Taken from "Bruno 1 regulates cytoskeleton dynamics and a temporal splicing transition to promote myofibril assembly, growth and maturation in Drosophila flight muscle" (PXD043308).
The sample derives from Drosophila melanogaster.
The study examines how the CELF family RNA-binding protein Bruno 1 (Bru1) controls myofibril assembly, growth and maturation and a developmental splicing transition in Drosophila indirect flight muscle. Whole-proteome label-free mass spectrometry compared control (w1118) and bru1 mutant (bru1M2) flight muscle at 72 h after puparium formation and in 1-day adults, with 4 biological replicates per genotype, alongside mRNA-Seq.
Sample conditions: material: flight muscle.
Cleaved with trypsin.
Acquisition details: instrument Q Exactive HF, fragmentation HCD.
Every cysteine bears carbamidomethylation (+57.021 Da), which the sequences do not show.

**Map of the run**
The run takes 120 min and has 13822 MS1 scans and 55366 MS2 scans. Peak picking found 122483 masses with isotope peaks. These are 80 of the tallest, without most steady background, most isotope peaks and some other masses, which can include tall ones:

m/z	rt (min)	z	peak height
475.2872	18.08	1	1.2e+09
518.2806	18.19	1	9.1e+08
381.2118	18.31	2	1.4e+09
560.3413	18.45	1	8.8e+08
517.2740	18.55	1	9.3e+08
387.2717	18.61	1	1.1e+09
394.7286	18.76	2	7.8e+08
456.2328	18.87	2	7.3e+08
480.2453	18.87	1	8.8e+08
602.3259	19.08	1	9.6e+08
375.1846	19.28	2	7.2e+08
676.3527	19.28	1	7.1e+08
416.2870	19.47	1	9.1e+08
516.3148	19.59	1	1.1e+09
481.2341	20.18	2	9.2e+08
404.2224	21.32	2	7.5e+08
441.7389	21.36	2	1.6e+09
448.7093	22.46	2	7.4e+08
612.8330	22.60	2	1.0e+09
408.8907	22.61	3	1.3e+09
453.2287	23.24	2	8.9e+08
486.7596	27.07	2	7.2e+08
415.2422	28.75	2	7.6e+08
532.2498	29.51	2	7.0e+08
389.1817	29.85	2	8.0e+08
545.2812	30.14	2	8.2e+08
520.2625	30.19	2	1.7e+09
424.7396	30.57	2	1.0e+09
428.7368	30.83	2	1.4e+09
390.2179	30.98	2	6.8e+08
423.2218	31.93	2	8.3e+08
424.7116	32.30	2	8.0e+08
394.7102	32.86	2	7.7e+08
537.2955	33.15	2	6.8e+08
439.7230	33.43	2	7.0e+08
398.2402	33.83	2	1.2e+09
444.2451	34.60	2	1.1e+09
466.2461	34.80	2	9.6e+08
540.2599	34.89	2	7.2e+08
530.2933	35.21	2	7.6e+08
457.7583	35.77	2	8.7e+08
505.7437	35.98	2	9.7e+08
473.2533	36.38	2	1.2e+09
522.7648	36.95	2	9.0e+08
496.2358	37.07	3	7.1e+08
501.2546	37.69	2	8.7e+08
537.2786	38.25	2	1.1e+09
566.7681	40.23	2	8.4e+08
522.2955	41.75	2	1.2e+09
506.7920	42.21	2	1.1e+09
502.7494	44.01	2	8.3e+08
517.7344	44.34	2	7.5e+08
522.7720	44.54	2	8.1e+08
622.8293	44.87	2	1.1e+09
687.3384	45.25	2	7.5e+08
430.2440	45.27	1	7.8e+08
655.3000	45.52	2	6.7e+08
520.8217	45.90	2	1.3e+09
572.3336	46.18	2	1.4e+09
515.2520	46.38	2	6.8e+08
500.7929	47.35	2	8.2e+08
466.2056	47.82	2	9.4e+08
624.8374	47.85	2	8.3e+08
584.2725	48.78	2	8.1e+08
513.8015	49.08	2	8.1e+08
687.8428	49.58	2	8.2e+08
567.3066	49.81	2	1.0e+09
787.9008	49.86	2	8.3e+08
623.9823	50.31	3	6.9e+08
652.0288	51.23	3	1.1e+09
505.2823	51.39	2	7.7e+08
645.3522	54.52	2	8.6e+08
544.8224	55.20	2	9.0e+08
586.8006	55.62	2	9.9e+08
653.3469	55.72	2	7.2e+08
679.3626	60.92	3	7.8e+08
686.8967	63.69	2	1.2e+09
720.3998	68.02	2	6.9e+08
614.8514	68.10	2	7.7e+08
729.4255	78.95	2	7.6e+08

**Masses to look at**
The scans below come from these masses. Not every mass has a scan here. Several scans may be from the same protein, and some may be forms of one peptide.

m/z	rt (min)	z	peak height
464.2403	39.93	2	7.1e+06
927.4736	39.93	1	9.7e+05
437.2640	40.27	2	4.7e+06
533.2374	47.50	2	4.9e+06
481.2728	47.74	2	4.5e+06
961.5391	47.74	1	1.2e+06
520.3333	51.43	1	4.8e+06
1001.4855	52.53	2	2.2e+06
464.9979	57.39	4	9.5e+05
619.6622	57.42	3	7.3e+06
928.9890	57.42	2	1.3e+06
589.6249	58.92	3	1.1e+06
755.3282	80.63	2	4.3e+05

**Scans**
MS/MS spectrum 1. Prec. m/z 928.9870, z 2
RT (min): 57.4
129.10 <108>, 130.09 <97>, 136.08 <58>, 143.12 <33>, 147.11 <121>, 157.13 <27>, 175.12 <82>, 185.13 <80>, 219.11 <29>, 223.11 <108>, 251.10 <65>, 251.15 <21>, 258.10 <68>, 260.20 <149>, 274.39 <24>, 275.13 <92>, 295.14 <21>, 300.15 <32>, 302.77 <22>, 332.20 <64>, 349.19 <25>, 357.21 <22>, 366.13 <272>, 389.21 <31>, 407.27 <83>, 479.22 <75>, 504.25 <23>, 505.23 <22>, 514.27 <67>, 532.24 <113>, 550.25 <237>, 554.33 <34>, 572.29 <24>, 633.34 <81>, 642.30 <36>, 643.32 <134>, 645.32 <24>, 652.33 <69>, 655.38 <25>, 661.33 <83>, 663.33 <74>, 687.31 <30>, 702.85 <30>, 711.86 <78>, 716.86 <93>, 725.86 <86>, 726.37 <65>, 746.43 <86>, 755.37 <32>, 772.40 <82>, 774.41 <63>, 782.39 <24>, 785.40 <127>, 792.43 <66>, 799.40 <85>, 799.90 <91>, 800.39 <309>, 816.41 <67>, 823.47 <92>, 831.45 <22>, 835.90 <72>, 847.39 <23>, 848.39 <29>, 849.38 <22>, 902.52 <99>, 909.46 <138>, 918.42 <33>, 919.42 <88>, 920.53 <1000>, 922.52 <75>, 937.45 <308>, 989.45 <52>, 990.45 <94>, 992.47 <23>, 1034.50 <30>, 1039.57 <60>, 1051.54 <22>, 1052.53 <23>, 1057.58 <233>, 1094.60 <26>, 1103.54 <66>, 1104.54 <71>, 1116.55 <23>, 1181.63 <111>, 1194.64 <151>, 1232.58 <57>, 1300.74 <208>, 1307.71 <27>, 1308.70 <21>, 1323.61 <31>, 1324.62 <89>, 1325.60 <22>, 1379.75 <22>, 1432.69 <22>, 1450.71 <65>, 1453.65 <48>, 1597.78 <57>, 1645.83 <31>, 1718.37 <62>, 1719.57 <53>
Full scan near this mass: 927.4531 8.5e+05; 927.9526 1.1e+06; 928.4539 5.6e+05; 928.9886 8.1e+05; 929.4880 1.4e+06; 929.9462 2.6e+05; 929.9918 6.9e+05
Fragment matches: 147.11 y1, 260.20 y2, 407.27 y3, 554.33 y4, 655.38 y5, 823.47 y7, 920.53 y8, 1057.58 y9, 1194.64 y10, 1307.71 y11, 746.43 y13++, 251.10 b2, 366.13 b3, 479.22 b4, 550.25 b5, 663.33 b6, 800.39 b7, 937.45 b8, 1034.50 b9, 652.33 b12++, 1450.71 b13, 725.86 b13++, 1597.78 b14, 799.40 b14++, 129.10 y1-H2O, 130.09 y1-NH3, 902.52 y8-H2O, 1039.57 y9-H2O, 532.24 b5-H2O, 645.32 b6-H2O, 782.39 b7-H2O, 643.32 b12-H2O++, 1432.69 b13-H2O, 716.86 b13-H2O++, 223.11 a2, 772.40 a7, 909.46 a8, 157.13 internal LA-CO, 185.13 internal LA, 251.15 internal IH, 275.13 internal HH, 295.14 internal FF, 300.15 internal DLA, 514.27 internal PPATF, 661.33 internal PPATFF, 136.08 imm. Y, 799.90 b14++ iso1
Call: SYDLAIHHPPATFFLK, very high
Protein: Large ribosomal subunit protein uL11m (mRpL11, Q9VFJ2)

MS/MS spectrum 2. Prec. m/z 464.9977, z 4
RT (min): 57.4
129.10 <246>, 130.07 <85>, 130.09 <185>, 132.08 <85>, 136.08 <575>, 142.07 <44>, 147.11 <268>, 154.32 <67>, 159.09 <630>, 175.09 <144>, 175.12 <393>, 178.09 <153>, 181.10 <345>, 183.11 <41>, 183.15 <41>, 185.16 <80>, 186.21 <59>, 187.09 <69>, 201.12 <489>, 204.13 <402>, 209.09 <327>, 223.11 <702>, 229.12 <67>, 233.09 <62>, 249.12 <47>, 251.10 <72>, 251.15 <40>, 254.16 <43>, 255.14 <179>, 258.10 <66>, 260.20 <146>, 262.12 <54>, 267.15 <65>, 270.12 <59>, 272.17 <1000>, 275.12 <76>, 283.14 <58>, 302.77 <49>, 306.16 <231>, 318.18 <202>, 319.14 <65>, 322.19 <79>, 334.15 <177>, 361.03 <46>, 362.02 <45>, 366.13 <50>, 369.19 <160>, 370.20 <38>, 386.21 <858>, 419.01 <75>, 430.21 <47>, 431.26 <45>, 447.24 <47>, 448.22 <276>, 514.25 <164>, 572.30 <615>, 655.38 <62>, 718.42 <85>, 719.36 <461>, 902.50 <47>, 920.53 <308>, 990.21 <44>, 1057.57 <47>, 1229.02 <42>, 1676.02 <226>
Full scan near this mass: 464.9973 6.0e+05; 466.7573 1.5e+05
Same neutral mass as scan 1, at another charge and at about the same time. Shared peaks include scan 1's b2, b3, y1, y2, y5, y8 and y9.
Fragment matches: 147.11 y1, 260.20 y2, 204.13 y3++, 655.38 y5, 920.53 y8, 1057.57 y9, 251.10 b2, 366.13 b3, 129.10 y1-H2O, 130.09 y1-NH3, 902.50 y8-H2O, 233.09 b2-H2O, 223.11 a2, 322.19 internal AIH, 136.08 imm. Y
Call: SYDLAIHHPPATFFLK, very high
Protein: Large ribosomal subunit protein uL11m (mRpL11, Q9VFJ2)

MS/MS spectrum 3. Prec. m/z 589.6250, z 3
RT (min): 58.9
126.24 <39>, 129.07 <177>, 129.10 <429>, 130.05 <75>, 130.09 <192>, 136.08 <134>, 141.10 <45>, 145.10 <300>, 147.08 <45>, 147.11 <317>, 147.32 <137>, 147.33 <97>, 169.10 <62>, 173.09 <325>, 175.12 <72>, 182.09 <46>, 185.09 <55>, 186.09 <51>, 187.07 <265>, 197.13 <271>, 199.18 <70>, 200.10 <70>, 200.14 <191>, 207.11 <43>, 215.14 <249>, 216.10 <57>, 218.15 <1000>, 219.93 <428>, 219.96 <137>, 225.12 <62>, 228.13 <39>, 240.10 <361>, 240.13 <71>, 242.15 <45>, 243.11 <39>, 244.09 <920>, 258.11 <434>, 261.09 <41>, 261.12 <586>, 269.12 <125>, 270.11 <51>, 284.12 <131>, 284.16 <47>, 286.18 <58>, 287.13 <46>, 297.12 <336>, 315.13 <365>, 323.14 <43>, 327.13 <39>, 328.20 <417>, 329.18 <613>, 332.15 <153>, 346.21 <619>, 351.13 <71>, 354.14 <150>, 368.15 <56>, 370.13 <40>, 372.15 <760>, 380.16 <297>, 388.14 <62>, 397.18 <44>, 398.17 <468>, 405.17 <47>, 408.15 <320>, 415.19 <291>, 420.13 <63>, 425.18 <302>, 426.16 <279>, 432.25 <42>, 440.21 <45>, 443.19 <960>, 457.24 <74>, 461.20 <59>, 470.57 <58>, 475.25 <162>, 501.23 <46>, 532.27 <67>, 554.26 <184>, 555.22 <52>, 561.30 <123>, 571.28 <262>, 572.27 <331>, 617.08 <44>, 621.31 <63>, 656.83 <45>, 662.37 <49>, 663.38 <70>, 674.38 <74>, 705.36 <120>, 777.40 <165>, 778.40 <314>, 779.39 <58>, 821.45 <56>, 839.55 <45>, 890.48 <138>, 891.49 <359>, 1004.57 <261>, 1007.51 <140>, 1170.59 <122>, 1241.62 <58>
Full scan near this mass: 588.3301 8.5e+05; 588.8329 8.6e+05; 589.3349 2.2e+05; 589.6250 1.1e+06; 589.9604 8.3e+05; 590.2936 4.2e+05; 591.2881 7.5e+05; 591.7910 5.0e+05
Fragment matches: 147.11 y1, 432.25 y3, 561.30 y4, 674.38 y5, 821.45 y6, 1007.51 y8, 1170.59 y9, 1241.62 y10, 621.31 y10++, 656.83 y11++, 705.36 y12++, 470.57 y12+++, 129.10 y1-H2O, 130.09 y1-NH3, 329.18 y5-NH3++, 225.12 b2-H2O, 215.14 a2, 136.08 imm. Y
Call: EIDPAAYGEFLEERK, high
Protein: Large ribosomal subunit protein uL11m (mRpL11, Q9VFJ2)

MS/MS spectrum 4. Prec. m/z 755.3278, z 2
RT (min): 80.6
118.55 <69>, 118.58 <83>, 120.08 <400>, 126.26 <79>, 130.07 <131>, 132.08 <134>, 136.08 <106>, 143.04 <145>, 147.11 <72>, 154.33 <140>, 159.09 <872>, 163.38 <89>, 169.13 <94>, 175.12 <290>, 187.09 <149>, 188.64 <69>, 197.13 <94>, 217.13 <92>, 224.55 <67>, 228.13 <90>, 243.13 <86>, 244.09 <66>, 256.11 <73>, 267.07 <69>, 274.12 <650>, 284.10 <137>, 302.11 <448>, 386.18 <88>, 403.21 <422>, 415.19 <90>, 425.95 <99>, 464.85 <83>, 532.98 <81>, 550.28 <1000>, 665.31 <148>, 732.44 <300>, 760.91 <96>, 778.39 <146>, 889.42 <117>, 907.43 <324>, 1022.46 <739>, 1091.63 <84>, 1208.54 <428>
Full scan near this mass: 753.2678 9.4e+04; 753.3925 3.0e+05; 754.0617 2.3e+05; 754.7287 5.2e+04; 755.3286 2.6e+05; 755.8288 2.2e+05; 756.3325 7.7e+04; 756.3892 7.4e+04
Fragment matches: 175.12 y1, 403.21 y3, 550.28 y4, 665.31 y5, 778.39 y6, 907.43 y7, 1022.46 y8, 1208.54 y9, 302.11 b2, 386.18 y3-NH3, 889.42 y7-H2O, 284.10 b2-H2O, 274.12 a2, 243.13 internal EL, 120.08 imm. F, 159.09 imm. W
Call: DWWDELDFPMR, very high
Protein: Protein lethal(2)essential for life (l(2)efl, P82147)

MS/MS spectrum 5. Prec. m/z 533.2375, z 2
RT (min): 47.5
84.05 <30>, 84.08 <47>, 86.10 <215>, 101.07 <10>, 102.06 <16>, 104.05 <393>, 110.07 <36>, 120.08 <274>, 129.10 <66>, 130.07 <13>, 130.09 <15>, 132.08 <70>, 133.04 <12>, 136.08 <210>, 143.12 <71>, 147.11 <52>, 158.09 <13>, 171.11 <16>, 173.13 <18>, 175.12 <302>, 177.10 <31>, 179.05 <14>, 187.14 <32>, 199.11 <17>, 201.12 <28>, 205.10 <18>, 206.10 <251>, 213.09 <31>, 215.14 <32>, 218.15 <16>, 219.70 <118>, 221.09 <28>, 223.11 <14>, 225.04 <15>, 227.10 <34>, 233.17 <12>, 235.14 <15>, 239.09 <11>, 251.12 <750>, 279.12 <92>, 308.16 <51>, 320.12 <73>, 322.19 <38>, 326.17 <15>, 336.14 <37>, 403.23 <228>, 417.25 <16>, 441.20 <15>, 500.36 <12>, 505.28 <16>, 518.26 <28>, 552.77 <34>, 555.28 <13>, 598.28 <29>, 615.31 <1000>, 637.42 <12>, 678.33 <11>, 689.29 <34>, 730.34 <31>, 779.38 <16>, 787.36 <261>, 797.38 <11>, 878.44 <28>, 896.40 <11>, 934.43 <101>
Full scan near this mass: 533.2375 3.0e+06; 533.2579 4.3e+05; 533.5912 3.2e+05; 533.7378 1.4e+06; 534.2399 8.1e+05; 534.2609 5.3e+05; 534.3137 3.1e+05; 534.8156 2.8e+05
Fragment matches: 175.12 y1, 403.23 y3, 518.26 y4, 615.31 y5, 308.16 y5++, 730.34 y6, 787.36 y7, 934.43 y8, 279.12 b2, 336.14 b3, 158.09 y1-NH3, 598.28 y5-NH3, 251.12 a2, 177.10 internal FG-CO, 205.10 internal FG, 213.09 internal DP, 320.12 internal FGD, 326.17 internal PDL, 441.20 internal DPDL, 86.10 imm. L/I, 104.05 imm. M, 120.08 imm. F
Call: MFGDPDLDR, very high
Protein: Mitochondrial import inner membrane translocase subunit Tim22 (Tim22, Q8IN78)

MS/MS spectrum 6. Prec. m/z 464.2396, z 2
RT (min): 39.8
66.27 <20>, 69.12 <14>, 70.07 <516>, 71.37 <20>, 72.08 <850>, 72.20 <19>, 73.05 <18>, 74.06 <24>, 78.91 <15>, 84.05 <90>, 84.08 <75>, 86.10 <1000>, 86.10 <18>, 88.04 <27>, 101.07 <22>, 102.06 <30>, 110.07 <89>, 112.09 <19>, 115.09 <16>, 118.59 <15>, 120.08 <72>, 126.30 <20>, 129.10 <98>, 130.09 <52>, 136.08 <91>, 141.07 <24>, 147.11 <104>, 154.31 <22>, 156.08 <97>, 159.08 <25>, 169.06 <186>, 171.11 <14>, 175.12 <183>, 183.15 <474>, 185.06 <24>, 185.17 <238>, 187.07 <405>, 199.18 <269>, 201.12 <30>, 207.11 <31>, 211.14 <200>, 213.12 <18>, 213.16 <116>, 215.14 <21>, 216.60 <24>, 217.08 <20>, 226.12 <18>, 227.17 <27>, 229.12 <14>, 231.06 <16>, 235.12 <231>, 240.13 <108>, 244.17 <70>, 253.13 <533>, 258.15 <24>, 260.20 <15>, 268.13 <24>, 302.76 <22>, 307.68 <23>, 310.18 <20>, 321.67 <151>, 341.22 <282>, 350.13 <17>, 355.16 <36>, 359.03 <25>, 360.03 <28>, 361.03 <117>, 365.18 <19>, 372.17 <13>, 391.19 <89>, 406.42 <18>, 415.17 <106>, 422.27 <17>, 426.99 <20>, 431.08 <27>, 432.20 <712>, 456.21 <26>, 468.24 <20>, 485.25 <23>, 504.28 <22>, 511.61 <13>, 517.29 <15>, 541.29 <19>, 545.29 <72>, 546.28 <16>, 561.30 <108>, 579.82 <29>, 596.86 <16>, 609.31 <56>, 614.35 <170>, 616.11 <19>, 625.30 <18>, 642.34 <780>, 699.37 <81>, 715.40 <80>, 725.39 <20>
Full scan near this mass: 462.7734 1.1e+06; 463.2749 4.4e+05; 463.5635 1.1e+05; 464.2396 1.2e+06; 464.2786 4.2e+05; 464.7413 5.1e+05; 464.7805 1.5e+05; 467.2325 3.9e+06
Fragment matches: 175.12 y1, 432.20 y3, 545.29 y4, 642.34 y5, 321.67 y5++, 187.07 b2, 415.17 y3-NH3, 169.06 b2-H2O, 268.13 b3-H2O, 365.18 b4-H2O, 102.06 a1, 159.08 a2, 258.15 a3, 183.15 internal PL-CO, 211.14 internal PL, 70.07 imm. P, 72.08 imm. V, 84.05 imm. E-H2O, 86.10 imm. L/I, 112.09 imm. R-NH3
Call: EGVPLPCR, high
Protein: Large ribosomal subunit protein uL11m (mRpL11, Q9VFJ2)

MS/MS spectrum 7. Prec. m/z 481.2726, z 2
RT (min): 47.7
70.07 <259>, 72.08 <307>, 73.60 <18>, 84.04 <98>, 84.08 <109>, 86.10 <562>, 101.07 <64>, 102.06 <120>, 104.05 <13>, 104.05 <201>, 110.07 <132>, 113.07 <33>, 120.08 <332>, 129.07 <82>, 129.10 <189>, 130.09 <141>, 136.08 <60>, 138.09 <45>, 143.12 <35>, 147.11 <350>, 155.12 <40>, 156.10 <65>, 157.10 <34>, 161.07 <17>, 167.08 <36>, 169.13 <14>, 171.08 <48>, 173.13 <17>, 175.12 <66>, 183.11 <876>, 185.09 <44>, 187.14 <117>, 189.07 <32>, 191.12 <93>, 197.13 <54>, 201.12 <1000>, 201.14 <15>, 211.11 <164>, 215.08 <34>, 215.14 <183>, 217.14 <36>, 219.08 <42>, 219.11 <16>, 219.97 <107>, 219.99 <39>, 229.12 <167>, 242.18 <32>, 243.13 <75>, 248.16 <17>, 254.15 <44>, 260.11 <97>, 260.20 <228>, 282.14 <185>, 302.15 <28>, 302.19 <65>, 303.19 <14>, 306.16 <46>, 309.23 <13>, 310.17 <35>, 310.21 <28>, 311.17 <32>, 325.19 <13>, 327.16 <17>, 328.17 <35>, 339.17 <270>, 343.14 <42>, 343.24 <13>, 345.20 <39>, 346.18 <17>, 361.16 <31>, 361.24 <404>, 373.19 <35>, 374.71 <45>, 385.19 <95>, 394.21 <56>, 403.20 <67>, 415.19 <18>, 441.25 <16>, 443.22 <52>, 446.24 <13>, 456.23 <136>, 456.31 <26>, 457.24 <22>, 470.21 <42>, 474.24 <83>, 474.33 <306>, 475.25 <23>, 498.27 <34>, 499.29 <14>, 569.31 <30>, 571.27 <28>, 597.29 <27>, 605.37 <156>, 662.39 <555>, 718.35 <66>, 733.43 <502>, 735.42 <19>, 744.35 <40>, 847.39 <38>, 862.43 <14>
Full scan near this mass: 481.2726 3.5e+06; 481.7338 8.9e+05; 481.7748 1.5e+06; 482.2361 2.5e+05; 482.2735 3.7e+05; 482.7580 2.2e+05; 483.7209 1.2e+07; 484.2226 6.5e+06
Fragment matches: 147.11 y1, 260.20 y2, 361.24 y3, 474.33 y4, 605.37 y5, 303.19 y5++, 662.39 y6, 733.43 y7, 229.12 b2, 129.10 y1-H2O, 130.09 y1-NH3, 242.18 y2-H2O, 343.24 y3-H2O, 211.11 b2-H2O, 282.14 b3-H2O, 339.17 b4-H2O, 470.21 b5-H2O, 102.06 a1, 201.12 a2, 101.07 internal AG-CO, 129.07 internal AG, 161.07 internal GM-CO, 187.14 internal IT-CO, 189.07 internal GM, 197.13 internal IT-H2O, 215.14 internal IT, 260.11 internal AGM, 302.15 internal GMI, 328.17 internal MIT-H2O, 346.18 internal MIT, 373.19 internal AGMI, 403.20 internal GMIT, 72.08 imm. V, 84.04 imm. E-H2O, 84.08 imm. K-NH3, 86.10 imm. L/I, 104.05 imm. M
Call: EVAGMITLK, very high
Protein: Large ribosomal subunit protein uL11m (mRpL11, Q9VFJ2)

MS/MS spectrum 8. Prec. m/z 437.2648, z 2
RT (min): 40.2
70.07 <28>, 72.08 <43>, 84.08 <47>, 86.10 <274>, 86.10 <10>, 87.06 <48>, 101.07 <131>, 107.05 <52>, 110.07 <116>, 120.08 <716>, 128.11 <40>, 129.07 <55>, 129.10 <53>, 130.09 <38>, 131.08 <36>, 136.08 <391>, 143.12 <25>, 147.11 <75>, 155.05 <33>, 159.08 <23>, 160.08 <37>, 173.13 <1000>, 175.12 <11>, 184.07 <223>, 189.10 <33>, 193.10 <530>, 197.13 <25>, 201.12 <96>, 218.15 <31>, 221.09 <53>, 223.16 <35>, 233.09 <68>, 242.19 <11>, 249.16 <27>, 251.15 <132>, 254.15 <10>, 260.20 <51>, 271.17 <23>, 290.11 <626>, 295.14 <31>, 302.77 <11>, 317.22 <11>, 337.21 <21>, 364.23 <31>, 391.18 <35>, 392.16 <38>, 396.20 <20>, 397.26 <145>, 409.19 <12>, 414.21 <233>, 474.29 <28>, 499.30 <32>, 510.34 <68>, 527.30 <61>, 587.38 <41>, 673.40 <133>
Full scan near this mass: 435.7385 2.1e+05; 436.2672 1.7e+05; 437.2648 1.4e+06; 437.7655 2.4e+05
Fragment matches: 147.11 y1, 260.20 y2, 397.26 y3, 510.34 y4, 673.40 y5, 337.21 y5++, 201.12 b2, 129.10 y1-H2O, 130.09 y1-NH3, 242.19 y2-H2O, 173.13 a2, 364.23 internal LHL, 414.21 internal YLH, 527.30 internal IYLH, 84.08 imm. K-NH3, 86.10 imm. L/I, 110.07 imm. H, 136.08 imm. Y
Call: SIYLHLK, very high
Protein: Clathrin light chain (Clc, Q9VWA1)

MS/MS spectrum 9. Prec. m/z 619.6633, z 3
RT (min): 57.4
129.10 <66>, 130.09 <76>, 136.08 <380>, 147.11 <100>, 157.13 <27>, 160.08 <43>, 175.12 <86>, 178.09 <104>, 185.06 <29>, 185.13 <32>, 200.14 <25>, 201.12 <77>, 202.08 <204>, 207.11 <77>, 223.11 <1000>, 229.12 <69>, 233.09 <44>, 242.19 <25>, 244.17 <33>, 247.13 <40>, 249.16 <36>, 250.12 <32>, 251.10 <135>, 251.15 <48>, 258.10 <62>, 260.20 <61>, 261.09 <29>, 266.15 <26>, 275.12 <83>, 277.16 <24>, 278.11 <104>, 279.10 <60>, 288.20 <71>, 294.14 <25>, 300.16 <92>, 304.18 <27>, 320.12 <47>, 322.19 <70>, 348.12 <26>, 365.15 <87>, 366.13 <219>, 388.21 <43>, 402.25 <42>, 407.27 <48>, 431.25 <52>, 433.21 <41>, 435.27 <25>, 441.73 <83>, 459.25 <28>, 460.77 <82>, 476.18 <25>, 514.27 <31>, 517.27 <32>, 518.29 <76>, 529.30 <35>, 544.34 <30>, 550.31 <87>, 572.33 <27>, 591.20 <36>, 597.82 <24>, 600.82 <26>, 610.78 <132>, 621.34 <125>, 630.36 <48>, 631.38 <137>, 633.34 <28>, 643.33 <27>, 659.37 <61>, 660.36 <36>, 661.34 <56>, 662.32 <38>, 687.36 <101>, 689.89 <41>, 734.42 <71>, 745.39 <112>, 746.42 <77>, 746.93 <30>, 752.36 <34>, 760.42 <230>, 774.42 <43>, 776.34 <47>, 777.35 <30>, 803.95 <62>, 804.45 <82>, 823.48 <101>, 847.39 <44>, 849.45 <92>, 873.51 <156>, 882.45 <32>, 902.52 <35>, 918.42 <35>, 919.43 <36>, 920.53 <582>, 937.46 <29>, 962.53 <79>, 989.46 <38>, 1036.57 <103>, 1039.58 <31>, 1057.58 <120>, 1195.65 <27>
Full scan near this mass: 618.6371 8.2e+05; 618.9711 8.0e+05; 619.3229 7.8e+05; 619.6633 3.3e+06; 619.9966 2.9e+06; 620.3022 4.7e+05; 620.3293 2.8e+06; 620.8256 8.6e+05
Same neutral mass as scan 2, at another charge and at about the same time. The peaks in common include that scan's b2, b3, y1, y2, y8 and y9.
Fragment matches: 147.11 y1, 260.20 y2, 407.27 y3, 823.48 y7, 920.53 y8, 460.77 y8++, 1057.58 y9, 529.30 y9++, 597.82 y10++, 689.89 y12++, 803.95 y14++, 251.10 b2, 366.13 b3, 937.46 b8, 129.10 y1-H2O, 130.09 y1-NH3, 242.19 y2-H2O, 902.52 y8-H2O, 1039.58 y9-H2O, 233.09 b2-H2O, 348.12 b3-H2O, 643.33 b12-H2O++, 223.11 a2, 157.13 internal LA-CO, 185.13 internal LA, 201.12 internal DL-CO, 229.12 internal DL, 247.13 internal HH-CO, 251.15 internal IH, 266.15 internal PPA, 275.12 internal HH, 279.10 internal YD, 300.16 internal DLA, 322.19 internal AIH, 388.21 internal IHH, 435.27 internal LAIH, 459.25 internal AIHH, 514.27 internal PPATF, 661.34 internal PPATFF, 136.08 imm. Y, 804.45 y14++ iso1
Call: SYDLAIHHPPATFFLK, very high
Protein: Large ribosomal subunit protein uL11m (mRpL11, Q9VFJ2)

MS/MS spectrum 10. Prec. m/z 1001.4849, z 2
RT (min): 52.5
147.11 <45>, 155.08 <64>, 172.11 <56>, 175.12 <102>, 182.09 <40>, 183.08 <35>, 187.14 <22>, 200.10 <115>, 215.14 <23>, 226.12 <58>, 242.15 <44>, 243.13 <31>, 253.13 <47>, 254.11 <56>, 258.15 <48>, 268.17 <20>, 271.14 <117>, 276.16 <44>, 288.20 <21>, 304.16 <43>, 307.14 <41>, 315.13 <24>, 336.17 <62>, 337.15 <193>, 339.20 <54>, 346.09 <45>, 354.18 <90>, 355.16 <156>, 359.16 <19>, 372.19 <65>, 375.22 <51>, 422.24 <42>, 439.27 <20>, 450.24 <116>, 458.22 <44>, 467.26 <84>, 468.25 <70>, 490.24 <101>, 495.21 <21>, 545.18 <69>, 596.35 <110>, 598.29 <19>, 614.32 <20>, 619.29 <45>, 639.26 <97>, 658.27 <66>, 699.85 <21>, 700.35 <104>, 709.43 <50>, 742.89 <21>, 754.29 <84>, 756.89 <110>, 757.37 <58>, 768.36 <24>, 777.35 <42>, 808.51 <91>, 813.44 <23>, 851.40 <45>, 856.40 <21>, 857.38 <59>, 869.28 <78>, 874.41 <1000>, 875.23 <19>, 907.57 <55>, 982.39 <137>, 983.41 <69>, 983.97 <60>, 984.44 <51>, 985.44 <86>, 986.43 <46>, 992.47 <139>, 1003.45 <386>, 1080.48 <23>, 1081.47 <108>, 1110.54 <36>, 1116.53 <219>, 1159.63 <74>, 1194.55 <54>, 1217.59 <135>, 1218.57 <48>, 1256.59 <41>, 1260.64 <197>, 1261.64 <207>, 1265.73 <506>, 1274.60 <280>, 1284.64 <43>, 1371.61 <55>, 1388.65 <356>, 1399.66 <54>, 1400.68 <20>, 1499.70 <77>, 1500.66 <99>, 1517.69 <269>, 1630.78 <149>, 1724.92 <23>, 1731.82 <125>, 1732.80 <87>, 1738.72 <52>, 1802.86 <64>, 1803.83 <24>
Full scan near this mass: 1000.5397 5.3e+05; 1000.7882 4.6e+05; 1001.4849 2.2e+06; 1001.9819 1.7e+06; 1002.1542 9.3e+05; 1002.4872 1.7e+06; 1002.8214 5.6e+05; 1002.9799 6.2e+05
Fragment matches: 175.12 y1, 304.16 y2, 490.24 y3, 619.29 y4, 777.35 y6, 874.41 y7, 1003.45 y8, 1116.53 y9, 1217.59 y10, 1274.60 y11, 1388.65 y12, 1517.69 y13, 1630.78 y14, 1731.82 y15, 1802.86 y16, 200.10 b2, 271.14 b3, 372.19 b4, 614.32 b6, 856.40 y7-H2O, 857.38 y7-NH3, 985.44 y8-H2O, 986.43 y8-NH3, 1256.59 y11-H2O, 1371.61 y12-NH3, 1500.66 y13-NH3, 182.09 b2-H2O, 183.08 b2-NH3, 253.13 b3-H2O, 254.11 b3-NH3, 354.18 b4-H2O, 355.16 b4-NH3, 467.26 b5-H2O, 468.25 b5-NH3, 768.36 b8-NH3, 1110.54 b11-H2O, 172.11 a2, 992.47 precursor-H2O++, 155.08 internal PG, 187.14 internal TL-CO, 215.14 internal TL, 458.22 internal TLEN
Call: QAATLENGTIEPGTEWER, very high
Protein: Clathrin light chain (Clc, Q9VWA1)

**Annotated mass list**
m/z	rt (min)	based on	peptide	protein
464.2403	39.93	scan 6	EGVPLPCR	mRpL11
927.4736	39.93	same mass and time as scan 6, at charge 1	EGVPLPCR	mRpL11
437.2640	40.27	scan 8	SIYLHLK	Clc
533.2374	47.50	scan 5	MFGDPDLDR	Tim22
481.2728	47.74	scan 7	EVAGMITLK	mRpL11
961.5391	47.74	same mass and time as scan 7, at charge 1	EVAGMITLK	mRpL11
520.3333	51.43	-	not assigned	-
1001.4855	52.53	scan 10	QAATLENGTIEPGTEWER	Clc
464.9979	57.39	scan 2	SYDLAIHHPPATFFLK	mRpL11
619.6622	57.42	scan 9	SYDLAIHHPPATFFLK	mRpL11
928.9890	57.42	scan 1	SYDLAIHHPPATFFLK	mRpL11
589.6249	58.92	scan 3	EIDPAAYGEFLEERK	mRpL11
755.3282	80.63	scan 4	DWWDELDFPMR	l(2)efl

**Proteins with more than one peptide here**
- Scans 1, 2, 3, 6, 7 and 9: 4 peptides of Large ribosomal subunit protein uL11m (mRpL11, Q9VFJ2). These scans cover residues 66-73, 81-96, 111-119 and 160-174 of its 196 residues.
- Scans 8 and 10: 2 peptides of Clathrin light chain (Clc, Q9VWA1). These scans cover residues 163-180 and 203-209 of its 219 residues.